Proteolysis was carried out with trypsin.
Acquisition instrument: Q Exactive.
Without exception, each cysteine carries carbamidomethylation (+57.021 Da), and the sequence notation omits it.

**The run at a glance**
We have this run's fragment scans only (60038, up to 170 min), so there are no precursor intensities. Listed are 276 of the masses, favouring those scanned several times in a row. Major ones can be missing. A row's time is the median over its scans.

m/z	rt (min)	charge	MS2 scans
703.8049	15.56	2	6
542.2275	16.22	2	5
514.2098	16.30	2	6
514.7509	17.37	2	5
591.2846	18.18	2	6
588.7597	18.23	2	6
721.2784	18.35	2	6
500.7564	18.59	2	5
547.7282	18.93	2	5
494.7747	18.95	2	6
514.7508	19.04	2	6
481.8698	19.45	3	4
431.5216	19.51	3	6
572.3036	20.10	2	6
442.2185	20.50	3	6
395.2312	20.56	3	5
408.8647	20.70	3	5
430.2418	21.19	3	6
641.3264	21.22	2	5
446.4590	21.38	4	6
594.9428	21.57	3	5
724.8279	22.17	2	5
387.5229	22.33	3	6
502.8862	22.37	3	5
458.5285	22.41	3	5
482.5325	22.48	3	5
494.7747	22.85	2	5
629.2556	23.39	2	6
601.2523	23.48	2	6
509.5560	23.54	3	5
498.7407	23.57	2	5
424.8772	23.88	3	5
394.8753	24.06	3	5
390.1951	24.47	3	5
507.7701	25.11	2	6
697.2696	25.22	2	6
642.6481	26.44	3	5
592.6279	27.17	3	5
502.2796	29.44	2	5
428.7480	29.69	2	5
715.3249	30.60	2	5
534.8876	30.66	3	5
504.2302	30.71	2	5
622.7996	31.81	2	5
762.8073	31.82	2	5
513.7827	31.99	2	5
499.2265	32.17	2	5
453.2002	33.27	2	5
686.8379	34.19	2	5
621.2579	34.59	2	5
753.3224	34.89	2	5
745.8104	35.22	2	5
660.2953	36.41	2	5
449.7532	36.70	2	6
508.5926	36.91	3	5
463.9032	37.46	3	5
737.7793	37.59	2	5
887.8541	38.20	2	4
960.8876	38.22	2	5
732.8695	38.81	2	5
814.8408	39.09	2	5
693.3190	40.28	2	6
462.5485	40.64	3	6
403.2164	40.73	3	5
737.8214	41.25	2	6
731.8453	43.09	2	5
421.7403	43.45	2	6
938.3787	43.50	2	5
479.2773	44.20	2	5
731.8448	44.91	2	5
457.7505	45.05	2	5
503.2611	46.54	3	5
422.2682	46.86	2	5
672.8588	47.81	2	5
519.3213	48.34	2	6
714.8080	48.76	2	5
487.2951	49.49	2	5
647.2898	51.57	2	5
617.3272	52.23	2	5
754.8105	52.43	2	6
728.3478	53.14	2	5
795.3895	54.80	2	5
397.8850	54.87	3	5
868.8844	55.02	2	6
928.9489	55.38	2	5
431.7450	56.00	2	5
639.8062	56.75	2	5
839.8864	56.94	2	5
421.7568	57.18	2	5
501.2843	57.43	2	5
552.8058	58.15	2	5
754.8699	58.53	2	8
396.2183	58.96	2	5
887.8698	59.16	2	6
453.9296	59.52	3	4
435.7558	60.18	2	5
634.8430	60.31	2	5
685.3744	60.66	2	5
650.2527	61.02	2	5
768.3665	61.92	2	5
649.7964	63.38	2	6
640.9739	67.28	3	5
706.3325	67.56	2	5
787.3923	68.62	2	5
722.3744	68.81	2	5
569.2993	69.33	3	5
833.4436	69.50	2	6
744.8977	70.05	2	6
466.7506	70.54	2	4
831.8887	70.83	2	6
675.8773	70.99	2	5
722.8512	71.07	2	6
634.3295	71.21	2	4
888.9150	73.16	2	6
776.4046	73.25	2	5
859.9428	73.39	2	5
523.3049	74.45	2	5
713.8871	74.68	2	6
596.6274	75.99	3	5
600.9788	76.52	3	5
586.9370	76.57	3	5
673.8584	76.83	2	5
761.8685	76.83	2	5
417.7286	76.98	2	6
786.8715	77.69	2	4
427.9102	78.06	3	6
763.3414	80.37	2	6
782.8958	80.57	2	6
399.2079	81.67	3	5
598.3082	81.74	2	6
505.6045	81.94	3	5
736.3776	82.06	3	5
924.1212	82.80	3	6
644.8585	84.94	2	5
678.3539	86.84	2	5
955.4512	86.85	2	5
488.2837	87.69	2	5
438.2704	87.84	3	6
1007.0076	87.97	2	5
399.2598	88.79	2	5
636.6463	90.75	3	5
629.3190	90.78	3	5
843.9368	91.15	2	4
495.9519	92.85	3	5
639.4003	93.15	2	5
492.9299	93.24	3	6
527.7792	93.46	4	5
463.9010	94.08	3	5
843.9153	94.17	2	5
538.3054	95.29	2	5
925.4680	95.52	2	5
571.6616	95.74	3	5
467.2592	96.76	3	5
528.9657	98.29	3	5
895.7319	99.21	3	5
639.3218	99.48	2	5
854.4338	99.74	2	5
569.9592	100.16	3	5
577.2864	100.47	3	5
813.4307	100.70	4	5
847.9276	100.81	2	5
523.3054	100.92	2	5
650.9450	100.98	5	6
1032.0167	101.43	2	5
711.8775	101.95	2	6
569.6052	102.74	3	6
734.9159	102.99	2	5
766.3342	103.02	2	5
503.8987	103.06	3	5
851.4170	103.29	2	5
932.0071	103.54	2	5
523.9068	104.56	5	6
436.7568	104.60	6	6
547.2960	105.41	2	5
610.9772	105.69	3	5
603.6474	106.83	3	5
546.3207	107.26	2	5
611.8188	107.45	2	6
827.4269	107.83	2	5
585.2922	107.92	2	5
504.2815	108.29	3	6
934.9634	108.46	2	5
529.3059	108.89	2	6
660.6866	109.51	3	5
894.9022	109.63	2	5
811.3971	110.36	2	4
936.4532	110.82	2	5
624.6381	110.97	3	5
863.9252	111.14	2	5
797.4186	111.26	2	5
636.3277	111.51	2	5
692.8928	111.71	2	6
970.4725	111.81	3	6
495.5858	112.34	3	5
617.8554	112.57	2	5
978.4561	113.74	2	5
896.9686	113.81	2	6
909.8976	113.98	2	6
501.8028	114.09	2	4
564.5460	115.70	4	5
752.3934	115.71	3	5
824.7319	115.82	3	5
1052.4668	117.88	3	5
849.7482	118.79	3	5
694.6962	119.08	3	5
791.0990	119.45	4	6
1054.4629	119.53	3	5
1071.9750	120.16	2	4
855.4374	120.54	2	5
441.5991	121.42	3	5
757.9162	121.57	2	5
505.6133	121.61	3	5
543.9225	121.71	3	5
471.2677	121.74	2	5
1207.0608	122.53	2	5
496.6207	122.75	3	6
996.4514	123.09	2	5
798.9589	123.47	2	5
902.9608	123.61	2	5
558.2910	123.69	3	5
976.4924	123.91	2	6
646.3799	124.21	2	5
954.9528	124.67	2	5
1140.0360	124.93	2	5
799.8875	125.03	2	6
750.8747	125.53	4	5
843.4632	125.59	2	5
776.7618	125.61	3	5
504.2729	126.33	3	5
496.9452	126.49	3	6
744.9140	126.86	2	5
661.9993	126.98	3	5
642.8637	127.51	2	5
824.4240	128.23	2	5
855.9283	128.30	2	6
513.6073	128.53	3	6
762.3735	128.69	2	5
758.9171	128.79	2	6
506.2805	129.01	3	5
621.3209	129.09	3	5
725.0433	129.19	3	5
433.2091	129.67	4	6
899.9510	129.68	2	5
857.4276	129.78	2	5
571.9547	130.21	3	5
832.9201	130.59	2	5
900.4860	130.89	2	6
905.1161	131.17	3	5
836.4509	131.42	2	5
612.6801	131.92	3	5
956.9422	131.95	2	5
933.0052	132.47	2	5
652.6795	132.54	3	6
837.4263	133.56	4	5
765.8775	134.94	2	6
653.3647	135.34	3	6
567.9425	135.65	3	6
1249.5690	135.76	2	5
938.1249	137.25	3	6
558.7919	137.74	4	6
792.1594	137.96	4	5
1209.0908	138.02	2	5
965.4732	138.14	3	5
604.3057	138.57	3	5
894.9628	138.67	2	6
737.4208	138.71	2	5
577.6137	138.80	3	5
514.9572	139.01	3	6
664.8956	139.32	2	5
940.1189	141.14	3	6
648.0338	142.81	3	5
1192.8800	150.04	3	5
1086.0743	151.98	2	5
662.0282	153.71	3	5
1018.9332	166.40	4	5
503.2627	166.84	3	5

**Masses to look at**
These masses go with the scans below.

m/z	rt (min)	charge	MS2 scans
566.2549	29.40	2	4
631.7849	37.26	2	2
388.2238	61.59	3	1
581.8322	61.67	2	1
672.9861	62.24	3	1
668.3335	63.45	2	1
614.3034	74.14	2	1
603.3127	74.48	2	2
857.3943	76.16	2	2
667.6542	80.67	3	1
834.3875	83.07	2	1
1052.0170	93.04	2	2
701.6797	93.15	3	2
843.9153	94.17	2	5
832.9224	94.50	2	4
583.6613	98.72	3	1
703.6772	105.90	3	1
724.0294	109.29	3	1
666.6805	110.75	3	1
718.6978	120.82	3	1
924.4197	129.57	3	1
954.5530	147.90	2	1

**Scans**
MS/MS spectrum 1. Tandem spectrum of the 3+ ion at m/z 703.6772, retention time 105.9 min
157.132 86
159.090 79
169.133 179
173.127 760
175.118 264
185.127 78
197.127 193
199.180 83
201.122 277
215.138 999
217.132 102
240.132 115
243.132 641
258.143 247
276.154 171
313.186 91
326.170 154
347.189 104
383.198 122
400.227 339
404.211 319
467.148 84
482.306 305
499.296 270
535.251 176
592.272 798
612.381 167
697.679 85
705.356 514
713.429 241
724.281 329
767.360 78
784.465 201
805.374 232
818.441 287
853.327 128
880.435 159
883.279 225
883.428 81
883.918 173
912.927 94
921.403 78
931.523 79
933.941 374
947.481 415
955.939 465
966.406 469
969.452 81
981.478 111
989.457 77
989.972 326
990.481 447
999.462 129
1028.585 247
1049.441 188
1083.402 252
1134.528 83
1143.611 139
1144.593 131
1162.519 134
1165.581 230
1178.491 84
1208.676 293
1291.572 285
Labelled peaks:
169.133 PV-CO internal
197.127 PV internal
215.138 a2
243.132 b2
258.143 y2-H2O
276.154 y2
326.170 b3-H2O
347.189 y3
404.211 y4
535.251 y5
592.272 y6
705.356 y7
805.374 y16^2
818.441 y8
933.941 y19^2
947.481 y9
966.406 b10
989.457 y20-H2O^2
1134.528 a12
1143.611 y11
1162.519 b12
1291.572 b13
Peptide: IETGVGNTGDPVEIIGMGAEK, carrying a sodium ion in place of a proton (+21.982 Da) at an undetermined site (prob. 90%)

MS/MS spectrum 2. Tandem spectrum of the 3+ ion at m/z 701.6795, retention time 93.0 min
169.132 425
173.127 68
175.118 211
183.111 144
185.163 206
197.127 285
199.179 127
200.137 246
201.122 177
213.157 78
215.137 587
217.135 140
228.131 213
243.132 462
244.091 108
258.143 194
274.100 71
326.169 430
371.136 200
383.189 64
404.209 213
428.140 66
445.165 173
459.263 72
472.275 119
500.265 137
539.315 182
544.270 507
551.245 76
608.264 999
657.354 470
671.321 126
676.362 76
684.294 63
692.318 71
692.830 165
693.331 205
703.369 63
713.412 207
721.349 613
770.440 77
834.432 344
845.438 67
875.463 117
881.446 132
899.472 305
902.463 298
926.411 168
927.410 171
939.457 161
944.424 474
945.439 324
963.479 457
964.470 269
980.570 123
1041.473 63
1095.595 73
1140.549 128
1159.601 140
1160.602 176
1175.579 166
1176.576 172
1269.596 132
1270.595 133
Labelled peaks:
169.132 PV-CO internal
197.127 PV internal
215.137 a2
243.132 b2
258.143 y2-H2O
274.100 TGD internal
326.169 b3-H2O
383.189 b4-H2O
404.209 y4
472.275 a5
500.265 b5
544.270 y6-CH4SO
551.245 y5
608.264 y6
657.354 y7-CH4SO
671.321 b7
721.349 y7
770.440 y8-CH4SO
834.432 y8
899.472 y9-CH4SO
926.411 b10-H2O
927.410 b10-NH3
944.424 b10
963.479 y9
1041.473 b11
1095.595 y11-CH4SO
1140.549 b12
1159.601 y11
1160.602 y11 M+1
1269.596 b13
1270.595 b13 M+1
Peptide: IETGVGNTGDPVEIIGM[+15.9949]GAEK (prob. 99%)

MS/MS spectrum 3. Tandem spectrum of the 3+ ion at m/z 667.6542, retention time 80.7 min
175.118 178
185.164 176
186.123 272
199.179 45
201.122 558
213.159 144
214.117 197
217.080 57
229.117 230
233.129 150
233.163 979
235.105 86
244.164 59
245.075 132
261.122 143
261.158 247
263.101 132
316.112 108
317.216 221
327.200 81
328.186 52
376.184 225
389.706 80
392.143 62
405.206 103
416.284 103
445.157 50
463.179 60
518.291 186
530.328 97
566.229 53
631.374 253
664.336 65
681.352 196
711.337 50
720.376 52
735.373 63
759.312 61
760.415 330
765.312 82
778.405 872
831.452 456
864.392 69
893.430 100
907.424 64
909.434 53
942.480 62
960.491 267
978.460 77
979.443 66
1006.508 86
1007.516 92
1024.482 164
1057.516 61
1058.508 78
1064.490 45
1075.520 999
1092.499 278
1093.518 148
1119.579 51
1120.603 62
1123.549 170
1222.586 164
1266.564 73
Labelled peaks:
175.118 y1
201.122 a2
229.117 b2
328.186 b3
389.706 y6^2
405.206 y3
518.291 y4
664.336 b6
681.352 y5
735.373 b7
778.405 y6
907.424 b9
978.460 b10
1092.499 b11
1266.564 y11
Peptide: DIVAQHAGDANMPYITER (prob. 99%)

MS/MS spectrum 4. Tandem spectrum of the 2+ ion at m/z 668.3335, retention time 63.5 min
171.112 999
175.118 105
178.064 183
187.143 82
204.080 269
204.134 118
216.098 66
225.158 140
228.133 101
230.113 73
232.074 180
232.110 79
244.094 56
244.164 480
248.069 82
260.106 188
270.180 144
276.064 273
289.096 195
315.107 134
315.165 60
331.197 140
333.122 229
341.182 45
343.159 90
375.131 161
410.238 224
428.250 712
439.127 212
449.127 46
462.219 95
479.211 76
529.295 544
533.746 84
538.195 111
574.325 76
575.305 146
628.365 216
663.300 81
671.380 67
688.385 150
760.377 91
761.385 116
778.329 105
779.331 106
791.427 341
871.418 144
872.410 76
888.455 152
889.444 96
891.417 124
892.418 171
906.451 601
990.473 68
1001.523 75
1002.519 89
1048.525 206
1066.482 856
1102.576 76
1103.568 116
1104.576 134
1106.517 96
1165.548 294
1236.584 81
Labelled peaks:
171.112 b2
232.110 VC-CO internal
244.164 y2
248.069 CD-CO internal
260.106 VC internal
270.180 b3
276.064 CD internal
331.197 y3
375.131 VCD internal
410.238 y4-H2O
428.250 y4
439.127 CDY internal
479.211 DYVT internal
529.295 y5
533.746 y9^2
538.195 VCDY internal
628.365 y6
791.427 y7
906.451 y8
1066.482 y9
1165.548 y10
1236.584 y11
Peptide: VAVCDYVTPSPK (prob. 99%)
Probable second peptide in the scan: GGIDVIDNEASSR, 2+, precursor 666.82. Ions: y1 175.118, b3 228.133, b4 343.159, y6 663.300, y7 778.329, y8 891.417

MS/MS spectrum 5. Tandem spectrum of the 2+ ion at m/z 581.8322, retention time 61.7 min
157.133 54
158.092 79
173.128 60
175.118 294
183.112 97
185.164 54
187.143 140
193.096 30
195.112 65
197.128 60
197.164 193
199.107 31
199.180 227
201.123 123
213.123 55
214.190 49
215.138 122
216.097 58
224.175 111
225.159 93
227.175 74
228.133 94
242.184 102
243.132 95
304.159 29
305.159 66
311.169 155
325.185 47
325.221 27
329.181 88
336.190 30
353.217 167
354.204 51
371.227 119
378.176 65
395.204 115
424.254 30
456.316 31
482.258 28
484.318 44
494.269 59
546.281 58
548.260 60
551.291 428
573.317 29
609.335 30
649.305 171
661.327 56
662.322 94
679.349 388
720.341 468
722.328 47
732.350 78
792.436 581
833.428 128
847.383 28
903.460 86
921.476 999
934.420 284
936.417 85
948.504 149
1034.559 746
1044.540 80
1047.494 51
Labelled peaks:
158.092 y1-NH3
175.118 y1
214.190 a2
215.138 LE-CO internal
224.175 b2-H2O
225.159 b2-NH3
242.184 b2
243.132 LE internal
353.217 b3-H2O
354.204 b3-NH3
371.227 b3
378.176 y3-NH3
395.204 y3
494.269 y4
551.291 y5
573.317 prec-NH3^2
662.322 y6-NH3
679.349 y6
792.436 y7
903.460 y8-H2O
921.476 y8
1034.559 y9
Peptide: KLELQGVGYR (prob. 99%)

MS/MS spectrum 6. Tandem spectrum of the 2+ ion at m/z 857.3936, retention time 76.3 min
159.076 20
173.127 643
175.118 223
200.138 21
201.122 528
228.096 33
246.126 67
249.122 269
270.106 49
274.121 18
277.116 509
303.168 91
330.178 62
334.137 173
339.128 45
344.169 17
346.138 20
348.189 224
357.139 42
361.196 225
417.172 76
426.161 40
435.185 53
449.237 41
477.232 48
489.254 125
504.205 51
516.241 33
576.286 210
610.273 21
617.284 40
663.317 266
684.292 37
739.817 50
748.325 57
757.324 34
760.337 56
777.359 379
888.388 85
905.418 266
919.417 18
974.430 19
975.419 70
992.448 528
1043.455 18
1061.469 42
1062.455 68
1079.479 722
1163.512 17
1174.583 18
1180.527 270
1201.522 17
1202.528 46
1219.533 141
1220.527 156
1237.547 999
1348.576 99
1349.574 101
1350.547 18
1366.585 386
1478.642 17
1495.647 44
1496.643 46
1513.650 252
Labelled peaks:
159.076 GT internal
173.127 a2
175.118 y1
201.122 b2
249.122 FE-CO internal
277.116 FE internal
330.178 b3-H2O
334.137 FEG internal
344.169 y2-NH3
348.189 b3
361.196 y2
417.172 SSQN internal
435.185 FEGT internal
449.237 a4
477.232 b4
489.254 y3
516.241 b5-H2O
576.286 y4
610.273 y11-H2O^2
617.284 b6-H2O
663.317 y5
748.325 y13-H2O^2
760.337 y6-NH3
777.359 y6
888.388 y7-NH3
905.418 y7
919.417 b9-H2O
974.430 y8-H2O
975.419 y8-NH3
992.448 y8
1061.469 y9-H2O
1062.455 y9-NH3
1079.479 y9
1180.527 y10
1219.533 y11-H2O
1220.527 y11-NH3
1237.547 y11
1348.576 y12-H2O
1349.574 y12-NH3
1366.585 y12
1495.647 y13-H2O
1496.643 y13-NH3
1513.650 y13
Peptide: SIFEGTSSQNSSQWR (prob. 99%)

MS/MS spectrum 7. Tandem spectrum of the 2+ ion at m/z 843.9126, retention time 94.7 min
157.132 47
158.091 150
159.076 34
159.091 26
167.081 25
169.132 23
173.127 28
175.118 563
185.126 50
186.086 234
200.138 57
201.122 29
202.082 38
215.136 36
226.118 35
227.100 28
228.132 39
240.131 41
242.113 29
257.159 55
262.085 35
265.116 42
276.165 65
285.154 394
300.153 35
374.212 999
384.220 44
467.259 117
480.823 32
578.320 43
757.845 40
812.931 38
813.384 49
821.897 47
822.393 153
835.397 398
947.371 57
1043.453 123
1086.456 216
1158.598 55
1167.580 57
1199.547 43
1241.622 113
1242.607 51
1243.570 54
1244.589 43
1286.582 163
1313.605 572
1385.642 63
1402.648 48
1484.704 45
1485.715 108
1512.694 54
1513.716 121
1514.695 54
Labelled peaks: no assignments
Peptide: unknown

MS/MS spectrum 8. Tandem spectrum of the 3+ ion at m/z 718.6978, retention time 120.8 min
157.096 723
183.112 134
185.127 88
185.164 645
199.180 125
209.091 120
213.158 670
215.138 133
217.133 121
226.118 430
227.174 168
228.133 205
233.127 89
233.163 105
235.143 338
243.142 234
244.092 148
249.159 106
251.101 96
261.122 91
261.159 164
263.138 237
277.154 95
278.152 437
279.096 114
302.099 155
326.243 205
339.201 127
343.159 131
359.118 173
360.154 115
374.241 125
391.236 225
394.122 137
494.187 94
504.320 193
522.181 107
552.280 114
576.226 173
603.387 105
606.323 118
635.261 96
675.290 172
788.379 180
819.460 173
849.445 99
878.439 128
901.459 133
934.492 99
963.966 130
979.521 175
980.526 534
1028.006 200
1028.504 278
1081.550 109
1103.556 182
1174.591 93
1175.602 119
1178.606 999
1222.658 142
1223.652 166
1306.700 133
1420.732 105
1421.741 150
Labelled peaks:
157.096 b2
228.133 b3
244.092 GAD internal
261.122 y2-NH3
278.152 y2
302.099 ADD internal
326.243 VLL internal
343.159 b4
359.118 GADD internal
360.154 PFD internal
391.236 y3
394.122 DDY internal
504.320 y4
576.226 PFDSE internal
603.387 y5
675.290 PFDSEV internal
819.460 y7
934.492 y8
963.966 y16^2
1028.006 y18^2
1028.504 y18^2 M+1
1081.550 y9
1178.606 y10
1306.700 y11
1420.732 y12
1421.741 y12 M+1
Peptide: VGADDYLNKPFDSEVLLMK (prob. 99%)

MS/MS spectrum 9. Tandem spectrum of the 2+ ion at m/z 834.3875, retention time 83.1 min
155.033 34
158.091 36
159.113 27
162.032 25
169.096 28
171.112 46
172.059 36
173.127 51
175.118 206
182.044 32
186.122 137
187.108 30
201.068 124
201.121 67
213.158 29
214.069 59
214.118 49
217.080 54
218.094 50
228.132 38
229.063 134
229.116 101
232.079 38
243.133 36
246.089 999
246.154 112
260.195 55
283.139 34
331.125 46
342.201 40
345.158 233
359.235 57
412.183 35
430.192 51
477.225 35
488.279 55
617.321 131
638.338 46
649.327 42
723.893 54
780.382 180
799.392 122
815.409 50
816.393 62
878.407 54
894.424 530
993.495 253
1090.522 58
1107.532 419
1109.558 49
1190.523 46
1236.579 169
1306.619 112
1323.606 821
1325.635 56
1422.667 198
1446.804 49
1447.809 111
Labelled peaks: no assignments
Peptide: unassigned

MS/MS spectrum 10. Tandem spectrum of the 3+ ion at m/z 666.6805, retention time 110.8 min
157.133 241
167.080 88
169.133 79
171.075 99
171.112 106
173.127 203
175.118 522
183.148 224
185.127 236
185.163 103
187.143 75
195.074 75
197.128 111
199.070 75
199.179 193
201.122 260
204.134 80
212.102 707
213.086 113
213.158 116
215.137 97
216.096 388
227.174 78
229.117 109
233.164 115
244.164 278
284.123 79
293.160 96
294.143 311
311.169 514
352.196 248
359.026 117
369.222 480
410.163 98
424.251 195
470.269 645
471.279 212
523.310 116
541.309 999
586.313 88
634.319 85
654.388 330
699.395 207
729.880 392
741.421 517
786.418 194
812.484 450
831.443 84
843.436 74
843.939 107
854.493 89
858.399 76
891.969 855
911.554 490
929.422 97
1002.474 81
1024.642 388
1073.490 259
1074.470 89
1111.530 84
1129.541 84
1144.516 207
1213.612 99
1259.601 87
Labelled peaks:
157.133 AL-CO internal
171.112 LG internal
173.127 LS-CO internal
175.118 y1
185.127 AL internal
199.070 b2-NH3
201.122 LS internal
212.102 NP internal
213.086 PD internal
216.096 b2
284.123 PDA internal
352.196 y3-NH3
369.222 y3
410.163 b4-NH3
470.269 y4
541.309 y5
654.388 y6
729.880 y14^2
741.421 y7
786.418 y15^2
843.436 y16^2
843.939 y16^2 M+1
891.969 y17^2
1073.490 b10
1144.516 b11
Peptide: TNPNLGLEPDALSLATPPR with a sodium ion in place of a proton (+21.982 Da); the site is not settled (prob. 90%)

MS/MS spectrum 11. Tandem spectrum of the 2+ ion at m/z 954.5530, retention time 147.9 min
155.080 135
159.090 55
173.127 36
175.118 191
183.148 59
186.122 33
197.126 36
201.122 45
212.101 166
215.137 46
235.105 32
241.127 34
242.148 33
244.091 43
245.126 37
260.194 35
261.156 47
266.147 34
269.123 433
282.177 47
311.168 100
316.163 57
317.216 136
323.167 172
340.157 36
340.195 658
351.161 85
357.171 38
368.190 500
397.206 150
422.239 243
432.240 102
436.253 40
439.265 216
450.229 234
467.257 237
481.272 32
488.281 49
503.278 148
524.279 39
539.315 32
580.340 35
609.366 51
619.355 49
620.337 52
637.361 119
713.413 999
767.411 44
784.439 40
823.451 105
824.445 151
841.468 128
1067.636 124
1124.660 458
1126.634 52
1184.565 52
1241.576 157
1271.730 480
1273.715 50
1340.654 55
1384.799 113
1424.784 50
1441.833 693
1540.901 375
Labelled peaks:
155.080 b2
212.101 PN internal
241.127 a3
242.148 LQ internal
244.091 ADG internal
260.194 y2
261.156 LF internal
269.123 b3
282.177 PLA internal
311.168 PNV internal
317.216 y3
340.195 a4
351.161 b4-NH3
357.171 LADG internal
368.190 b4
397.206 PLAD internal
432.240 y4
439.265 a5
450.229 b5-NH3
467.257 b5
503.278 y5
524.279 b6
580.340 PNVVGL internal
609.366 a7
619.355 b7-H2O
620.337 b7-NH3
637.361 b7
713.413 y7
767.411 b8-NH3
824.445 y8-NH3
841.468 y8
1124.660 y11
1271.730 y12
1384.799 y13
1441.833 y14
1540.901 y15
Peptide: GPNVVGLFGLLQPLADGLK (prob. 99%)

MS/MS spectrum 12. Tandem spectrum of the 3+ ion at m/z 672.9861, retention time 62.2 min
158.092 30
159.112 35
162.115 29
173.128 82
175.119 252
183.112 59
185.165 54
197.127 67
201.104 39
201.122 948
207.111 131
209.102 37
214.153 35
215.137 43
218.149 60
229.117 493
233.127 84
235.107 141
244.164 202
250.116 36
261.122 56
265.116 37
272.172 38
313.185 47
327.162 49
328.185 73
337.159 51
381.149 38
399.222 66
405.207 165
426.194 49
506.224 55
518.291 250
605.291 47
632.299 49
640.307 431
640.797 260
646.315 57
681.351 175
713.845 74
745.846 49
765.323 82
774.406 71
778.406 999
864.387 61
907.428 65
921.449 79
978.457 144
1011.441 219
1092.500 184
Compared with scan 3, this peptide measures about 16.00 Da heavier. Shared peaks include that scan's b9, b10, b11, y1, y3, y4, y5 and y6.
Labelled peaks:
158.092 y1-NH3
175.119 y1
197.127 IT-H2O internal
201.122 a2
209.102 HA internal
215.137 IT internal
229.117 b2
233.127 PY-CO internal
261.122 PY internal
328.185 b3
337.159 AQH internal
381.149 HAGD internal
399.222 b4
405.207 y3
518.291 y4
681.351 y5
778.406 y6
907.428 b9
978.457 b10
1092.500 b11
Peptide: DIVAQHAGDANM[+15.9949]PYITER (prob. 99%)

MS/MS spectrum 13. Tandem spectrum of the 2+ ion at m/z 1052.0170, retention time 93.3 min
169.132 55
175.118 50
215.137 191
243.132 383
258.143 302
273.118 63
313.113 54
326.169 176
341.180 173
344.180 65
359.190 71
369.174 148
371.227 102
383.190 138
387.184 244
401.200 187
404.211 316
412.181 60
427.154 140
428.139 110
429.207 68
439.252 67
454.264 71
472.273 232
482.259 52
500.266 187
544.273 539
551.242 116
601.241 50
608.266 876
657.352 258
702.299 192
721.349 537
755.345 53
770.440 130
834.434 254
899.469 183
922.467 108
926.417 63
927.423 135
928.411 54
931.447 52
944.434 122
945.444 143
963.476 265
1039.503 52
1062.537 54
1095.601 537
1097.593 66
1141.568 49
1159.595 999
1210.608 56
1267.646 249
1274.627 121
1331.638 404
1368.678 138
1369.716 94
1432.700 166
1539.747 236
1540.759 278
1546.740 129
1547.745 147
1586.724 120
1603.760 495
Same neutral mass as scan 2, at another charge and at about the same time. The peaks in common include scan 2's b10, y4, y5, y6, y7, y8, y9 and y11.
Labelled peaks:
215.137 a2
243.132 b2
258.143 y2-H2O
273.118 GNT internal
326.169 b3-H2O
344.180 b3
369.174 GDPV internal
383.190 b4-H2O
387.184 y4-NH3
401.200 b4
404.211 y4
439.252 PVEI internal
472.273 a5
482.259 b5-H2O
500.266 b5
544.273 y6-CH4SO
551.242 y5
608.266 y6
657.352 y7-CH4SO
721.349 y7
755.345 b8-NH3
770.440 y8-CH4SO
834.434 y8
926.417 b10-H2O
944.434 b10
945.444 b10 M+1
963.476 y9
1062.537 y10
1095.601 y11-CH4SO
1141.568 y11-H2O
1159.595 y11
1267.646 y13-CH4SO
1274.627 y12
1331.638 y13
1432.700 y14
1539.747 y16-CH4SO
1540.759 y16-CH4SO M+1
1546.740 y15
1547.745 y15 M+1
1586.724 y16-NH3
1603.760 y16
Peptide: IETGVGNTGDPVEIIGM[+15.9949]GAEK (prob. 99%)

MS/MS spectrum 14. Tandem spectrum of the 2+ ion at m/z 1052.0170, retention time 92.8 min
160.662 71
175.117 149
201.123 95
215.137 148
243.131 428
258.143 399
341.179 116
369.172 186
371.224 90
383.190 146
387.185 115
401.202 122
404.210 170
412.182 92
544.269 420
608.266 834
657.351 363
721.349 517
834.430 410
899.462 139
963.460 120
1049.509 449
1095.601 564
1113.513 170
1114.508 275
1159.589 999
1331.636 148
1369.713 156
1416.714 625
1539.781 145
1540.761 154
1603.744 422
Same precursor as scan 13. Shared peaks include scan 13's b4, y4, y6, y7, y8, y11, y13 and y16.
Labelled peaks:
215.137 a2
243.131 b2
258.143 y2-H2O
369.172 GDPV internal
383.190 b4-H2O
387.185 y4-NH3
401.202 b4
404.210 y4
544.269 y6-CH4SO
608.266 y6
657.351 y7-CH4SO
721.349 y7
834.430 y8
1159.589 y11
1331.636 y13
1603.744 y16
Peptide: IETGVGNTGDPVEIIGM[+15.9949]GAEK (prob. 90%)

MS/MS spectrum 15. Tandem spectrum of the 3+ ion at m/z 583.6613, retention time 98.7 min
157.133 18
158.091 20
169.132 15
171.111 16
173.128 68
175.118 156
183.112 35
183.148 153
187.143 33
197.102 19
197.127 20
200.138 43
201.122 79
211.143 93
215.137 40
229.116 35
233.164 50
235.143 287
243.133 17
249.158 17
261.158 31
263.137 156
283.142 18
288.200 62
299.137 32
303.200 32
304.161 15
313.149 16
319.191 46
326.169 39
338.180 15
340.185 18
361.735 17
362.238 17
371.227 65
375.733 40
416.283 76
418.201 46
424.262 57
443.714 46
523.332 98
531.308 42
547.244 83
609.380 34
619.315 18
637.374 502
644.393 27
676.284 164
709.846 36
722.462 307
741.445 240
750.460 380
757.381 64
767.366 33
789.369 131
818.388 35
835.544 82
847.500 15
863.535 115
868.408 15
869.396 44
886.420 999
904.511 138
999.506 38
Labelled peaks:
158.091 y1-NH3
175.118 y1
183.148 PI-CO internal
197.102 b2-NH3
211.143 PI internal
215.137 LE-CO internal
243.133 LE internal
304.161 y2
319.191 b6^2
340.185 PLE internal
375.733 b7^2
418.201 y3
424.262 b4
443.714 y7^2
523.332 b5
547.244 y4
609.380 a6
637.374 b6
676.284 y5
722.462 a7
750.460 b7
789.369 y6
835.544 a8
863.535 b8
868.408 y7-H2O
869.396 y7-NH3
886.420 y7
999.506 y8
Peptide: GRPIVNILPLEENER (prob. 99%)

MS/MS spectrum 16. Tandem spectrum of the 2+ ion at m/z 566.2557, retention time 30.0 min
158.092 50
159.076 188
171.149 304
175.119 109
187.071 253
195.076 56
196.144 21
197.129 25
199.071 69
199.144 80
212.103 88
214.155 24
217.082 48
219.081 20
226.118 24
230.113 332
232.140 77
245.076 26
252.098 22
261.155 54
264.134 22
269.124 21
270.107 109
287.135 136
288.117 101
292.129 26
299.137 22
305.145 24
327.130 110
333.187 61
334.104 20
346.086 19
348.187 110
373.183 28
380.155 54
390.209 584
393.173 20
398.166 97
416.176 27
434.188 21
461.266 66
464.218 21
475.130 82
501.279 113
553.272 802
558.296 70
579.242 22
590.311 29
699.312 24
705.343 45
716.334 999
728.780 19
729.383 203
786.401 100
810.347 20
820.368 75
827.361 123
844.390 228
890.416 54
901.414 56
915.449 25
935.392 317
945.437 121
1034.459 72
Labelled peaks:
158.092 y1-NH3
159.076 a2
175.119 y1
187.071 b2
199.071 DT-H2O internal
212.103 TQ-H2O internal
217.082 DT internal
230.113 TQ internal
232.140 y2
264.134 QY-CO internal
270.107 b3-H2O
288.117 b3
292.129 QY internal
333.187 y3
373.183 y4-NH3
390.209 y4
393.173 TQY internal
398.166 b4-H2O
416.176 b4
464.218 y8-H2O^2
553.272 y5
579.242 b5
699.312 y6-NH3
716.334 y6
827.361 y7-NH3
844.390 y7
945.437 y8
Peptide: ADTQYYGTGR (prob. 99%)

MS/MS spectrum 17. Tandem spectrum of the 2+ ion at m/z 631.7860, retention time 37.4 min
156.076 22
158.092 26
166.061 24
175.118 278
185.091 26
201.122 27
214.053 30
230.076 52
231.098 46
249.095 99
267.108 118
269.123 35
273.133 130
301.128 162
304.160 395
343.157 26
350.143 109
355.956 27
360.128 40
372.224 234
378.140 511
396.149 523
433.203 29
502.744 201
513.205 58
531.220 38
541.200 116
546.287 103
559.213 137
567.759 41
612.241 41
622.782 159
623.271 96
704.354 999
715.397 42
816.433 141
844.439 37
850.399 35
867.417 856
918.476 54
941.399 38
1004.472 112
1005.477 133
Labelled peaks:
158.092 y1-NH3
175.118 y1
201.122 SL internal
231.098 a2
249.095 EH-H2O internal
267.108 EH internal
273.133 HY-CO internal
301.128 HY internal
304.160 y2
350.143 b6-H2O^2
378.140 b3-H2O
396.149 b3
433.203 y3
502.744 y8^2
531.220 a4
541.200 b4-H2O
546.287 y4
559.213 b4
612.241 b5-H2O
622.782 prec-H2O^2
623.271 prec-NH3^2
704.354 y6
867.417 y7
941.399 b8-H2O
1004.472 y8
1005.477 y8 M+1
Peptide: EEHYASLEER (prob. 99%)

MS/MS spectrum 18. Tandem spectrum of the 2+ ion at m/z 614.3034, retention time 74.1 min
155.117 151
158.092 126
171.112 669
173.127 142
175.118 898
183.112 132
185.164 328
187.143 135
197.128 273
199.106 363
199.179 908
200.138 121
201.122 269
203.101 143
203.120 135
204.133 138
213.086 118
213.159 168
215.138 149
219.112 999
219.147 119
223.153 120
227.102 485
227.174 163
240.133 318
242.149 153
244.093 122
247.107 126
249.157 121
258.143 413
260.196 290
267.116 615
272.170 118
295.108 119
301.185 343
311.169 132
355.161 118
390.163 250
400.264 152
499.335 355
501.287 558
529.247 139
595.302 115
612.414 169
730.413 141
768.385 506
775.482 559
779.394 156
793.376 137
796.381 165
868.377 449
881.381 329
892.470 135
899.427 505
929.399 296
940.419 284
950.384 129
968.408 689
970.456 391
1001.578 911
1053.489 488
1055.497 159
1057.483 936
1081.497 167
Labelled peaks:
171.112 b2
240.133 b3-H2O
258.143 b3
260.196 y2
311.169 b4-H2O
529.247 y10^2
768.385 y7
881.381 b9
899.427 y8
940.419 a10
950.384 b10-H2O
968.408 b10
970.456 y9
1057.483 y10
1081.497 b11
Peptide: GLSAMAQAESLK + a sodium ion in place of a proton (+21.982 Da) (site open) (prob. 90%)

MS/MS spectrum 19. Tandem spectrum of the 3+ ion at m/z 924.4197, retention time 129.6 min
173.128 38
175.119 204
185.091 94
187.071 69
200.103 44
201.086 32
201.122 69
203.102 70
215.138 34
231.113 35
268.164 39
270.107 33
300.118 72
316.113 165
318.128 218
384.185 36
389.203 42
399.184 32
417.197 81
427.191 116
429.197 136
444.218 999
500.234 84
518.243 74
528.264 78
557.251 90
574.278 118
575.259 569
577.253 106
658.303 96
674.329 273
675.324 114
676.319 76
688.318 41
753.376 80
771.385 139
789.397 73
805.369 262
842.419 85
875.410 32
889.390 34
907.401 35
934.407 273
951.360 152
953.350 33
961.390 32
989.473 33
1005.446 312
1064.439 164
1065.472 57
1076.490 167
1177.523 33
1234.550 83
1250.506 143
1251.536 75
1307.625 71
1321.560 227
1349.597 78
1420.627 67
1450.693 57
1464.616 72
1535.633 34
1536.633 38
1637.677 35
Labelled peaks: no assignments
Peptide: unknown

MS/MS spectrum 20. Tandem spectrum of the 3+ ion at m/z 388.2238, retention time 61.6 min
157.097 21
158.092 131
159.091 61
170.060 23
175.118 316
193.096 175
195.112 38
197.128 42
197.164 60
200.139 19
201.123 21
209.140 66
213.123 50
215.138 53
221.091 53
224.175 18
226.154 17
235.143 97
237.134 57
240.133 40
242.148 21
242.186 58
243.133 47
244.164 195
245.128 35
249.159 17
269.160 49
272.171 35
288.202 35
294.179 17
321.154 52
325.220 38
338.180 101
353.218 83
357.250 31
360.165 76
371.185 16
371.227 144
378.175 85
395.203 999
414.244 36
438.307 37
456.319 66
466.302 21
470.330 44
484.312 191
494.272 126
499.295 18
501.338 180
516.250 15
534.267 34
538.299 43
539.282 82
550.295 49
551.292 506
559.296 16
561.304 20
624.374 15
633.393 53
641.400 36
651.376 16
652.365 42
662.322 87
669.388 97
Same neutral mass as scan 5, at another charge and at about the same time. Shared peaks include scan 5's b2, b3, y1, y3, y4 and y5.
Labelled peaks:
157.097 GV internal
158.092 y1-NH3
175.118 y1
193.096 GY-CO internal
215.138 LE-CO internal
221.091 GY internal
224.175 b2-H2O
242.148 LQ internal
242.186 b2
243.133 LE internal
321.154 y2-NH3
338.180 y2
353.218 b3-H2O
371.227 b3
378.175 y3-NH3
395.203 y3
456.319 a4
466.302 b4-H2O
484.312 b4
494.272 y4
534.267 y5-NH3
551.292 y5
641.400 a6
651.376 b6-H2O
652.365 b6-NH3
662.322 y6-NH3
669.388 b6
Peptide: KLELQGVGYR (prob. 99%)

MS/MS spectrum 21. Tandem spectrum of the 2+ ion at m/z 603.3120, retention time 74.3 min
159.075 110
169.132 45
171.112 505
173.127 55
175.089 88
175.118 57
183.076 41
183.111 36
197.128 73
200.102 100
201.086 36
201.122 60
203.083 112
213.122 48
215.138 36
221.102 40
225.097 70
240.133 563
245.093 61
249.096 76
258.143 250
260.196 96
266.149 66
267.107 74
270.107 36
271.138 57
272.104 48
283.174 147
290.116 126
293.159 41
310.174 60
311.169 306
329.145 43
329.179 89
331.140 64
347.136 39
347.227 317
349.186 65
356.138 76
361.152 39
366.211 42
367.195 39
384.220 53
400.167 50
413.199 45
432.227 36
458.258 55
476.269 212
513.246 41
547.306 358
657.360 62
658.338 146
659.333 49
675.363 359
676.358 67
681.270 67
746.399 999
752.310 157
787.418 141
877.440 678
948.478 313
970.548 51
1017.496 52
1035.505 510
Compared with scan 18, the neutral mass is about 21.98 Da lighter. The peaks in common include scan 18's b2, b3 and y2. Moved by the same mass: that scan's y7 to 746.399, y8 to 877.440, y9 to 948.478, y10 to 1035.505.
Labelled peaks:
159.075 SA internal
171.112 b2
173.127 LS-CO internal
175.089 AM-CO internal
183.076 AE-H2O internal
183.111 LS-H2O internal
200.102 AQ internal
201.086 AE internal
201.122 LS internal
203.083 AM internal
240.133 b3-H2O
258.143 b3
260.196 y2
271.138 AQA internal
272.104 SAM-H2O internal
290.116 SAM internal
311.169 b4-H2O
329.145 QAE internal
329.179 b4
331.140 MAQ internal
347.227 y3
361.152 SAMA internal
458.258 y4-H2O
476.269 y4
513.246 b6-H2O
547.306 y5
658.338 y6-NH3
675.363 y6
746.399 y7
877.440 y8
948.478 y9
1017.496 y10-H2O
1035.505 y10
Peptide: GLSAMAQAESLK (prob. 99%)

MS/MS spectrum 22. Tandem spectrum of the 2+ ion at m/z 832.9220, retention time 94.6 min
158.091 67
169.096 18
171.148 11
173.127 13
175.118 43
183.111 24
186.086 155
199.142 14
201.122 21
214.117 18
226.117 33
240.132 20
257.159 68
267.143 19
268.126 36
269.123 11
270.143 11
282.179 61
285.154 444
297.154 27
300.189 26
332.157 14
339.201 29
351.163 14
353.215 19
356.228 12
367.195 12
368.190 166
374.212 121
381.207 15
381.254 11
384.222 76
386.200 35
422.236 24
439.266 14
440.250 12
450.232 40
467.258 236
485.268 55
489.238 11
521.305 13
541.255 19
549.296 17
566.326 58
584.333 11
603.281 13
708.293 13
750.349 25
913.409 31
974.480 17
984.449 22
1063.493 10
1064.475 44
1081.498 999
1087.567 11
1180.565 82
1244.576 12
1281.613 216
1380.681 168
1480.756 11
Labelled peaks:
158.091 a2
169.096 PA internal
171.148 VV-CO internal
173.127 VT-CO internal
175.118 y1
183.111 VT-H2O internal
186.086 b2
199.142 VV internal
201.122 VT internal
257.159 a3
267.143 b3-H2O
268.126 b3-NH3
282.179 VVT-H2O internal
285.154 b3
300.189 VVT internal
332.157 PAY internal
356.228 a4
367.195 b4-NH3
374.212 y3
384.222 b4
467.258 b5-H2O
485.268 b5
489.238 y4
541.255 y9^2
566.326 b6-H2O
584.333 b6
603.281 y5
708.293 PAYFND internal
750.349 y6
913.409 y7
984.449 y8
1063.493 y9-H2O
1064.475 y9-NH3
1081.498 y9
1180.565 y10
1281.613 y11
1380.681 y12
Peptide: NAVVTVPAYFNDAQR (prob. 99%)

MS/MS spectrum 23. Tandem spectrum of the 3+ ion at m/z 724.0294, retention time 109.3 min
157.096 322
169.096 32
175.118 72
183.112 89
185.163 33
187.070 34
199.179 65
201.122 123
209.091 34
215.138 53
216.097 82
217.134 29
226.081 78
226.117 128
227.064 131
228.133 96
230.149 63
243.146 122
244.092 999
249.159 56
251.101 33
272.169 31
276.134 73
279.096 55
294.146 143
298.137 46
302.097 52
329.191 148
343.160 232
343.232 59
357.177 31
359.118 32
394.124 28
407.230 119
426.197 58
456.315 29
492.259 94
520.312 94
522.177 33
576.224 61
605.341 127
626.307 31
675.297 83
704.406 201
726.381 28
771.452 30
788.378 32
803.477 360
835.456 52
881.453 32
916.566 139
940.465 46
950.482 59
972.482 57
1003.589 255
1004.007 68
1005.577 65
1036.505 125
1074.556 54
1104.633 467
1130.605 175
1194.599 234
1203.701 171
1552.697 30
Relative to scan 8, the neutral mass is about 15.99 Da heavier. Recurring here: scan 8's b2, b3 and b4. Moved by the same mass: scan 8's y2 to 294.146, y3 to 407.230, y4 to 520.312, y7 to 835.456, y8 to 950.482.
Labelled peaks:
157.096 b2
228.133 b3
230.149 y2-CH4SO
276.134 y2-H2O
294.146 y2
343.160 b4
343.232 y3-CH4SO
407.230 y3
456.315 y4-CH4SO
520.312 y4
771.452 y7-CH4SO
835.456 y7
950.482 y8
1130.605 y10-CH4SO
1194.599 y10
Peptide: VGADDYLNKPFDSEVLLM[+15.9949]K (prob. 99%)
Probable second peptide in the scan: DQVTSIVVLYGPR, 2+, precursor 723.90. Ions: y1 175.118, b2 244.092, y2 272.169, y3 329.191, y5 605.341, y6 704.406, y7 803.477, y9 1003.589, y10 1104.633, y11 1203.701

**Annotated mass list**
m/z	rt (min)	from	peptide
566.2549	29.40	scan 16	ADTQYYGTGR
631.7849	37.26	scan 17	EEHYASLEER
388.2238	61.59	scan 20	KLELQGVGYR
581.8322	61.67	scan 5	KLELQGVGYR
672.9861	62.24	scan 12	DIVAQHAGDANM[+15.9949]PYITER
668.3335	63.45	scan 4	VAVCDYVTPSPK
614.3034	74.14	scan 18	GLSAMAQAESLK and a sodium ion in place of a proton (+21.982 Da), position not fixed by the fragments
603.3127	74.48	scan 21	GLSAMAQAESLK
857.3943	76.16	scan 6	SIFEGTSSQNSSQWR
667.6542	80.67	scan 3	DIVAQHAGDANMPYITER
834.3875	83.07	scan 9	no label
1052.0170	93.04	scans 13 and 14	IETGVGNTGDPVEIIGM[+15.9949]GAEK
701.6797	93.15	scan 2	IETGVGNTGDPVEIIGM[+15.9949]GAEK
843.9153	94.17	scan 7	no label
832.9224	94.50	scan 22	NAVVTVPAYFNDAQR
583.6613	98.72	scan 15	GRPIVNILPLEENER
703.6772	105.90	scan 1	IETGVGNTGDPVEIIGMGAEK, carrying a sodium ion in place of a proton (+21.982 Da) at an undetermined site
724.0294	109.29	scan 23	VGADDYLNKPFDSEVLLM[+15.9949]K
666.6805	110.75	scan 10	TNPNLGLEPDALSLATPPR with a sodium ion in place of a proton (+21.982 Da); the site is not settled
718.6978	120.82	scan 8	VGADDYLNKPFDSEVLLMK
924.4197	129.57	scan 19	no label
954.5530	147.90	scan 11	GPNVVGLFGLLQPLADGLK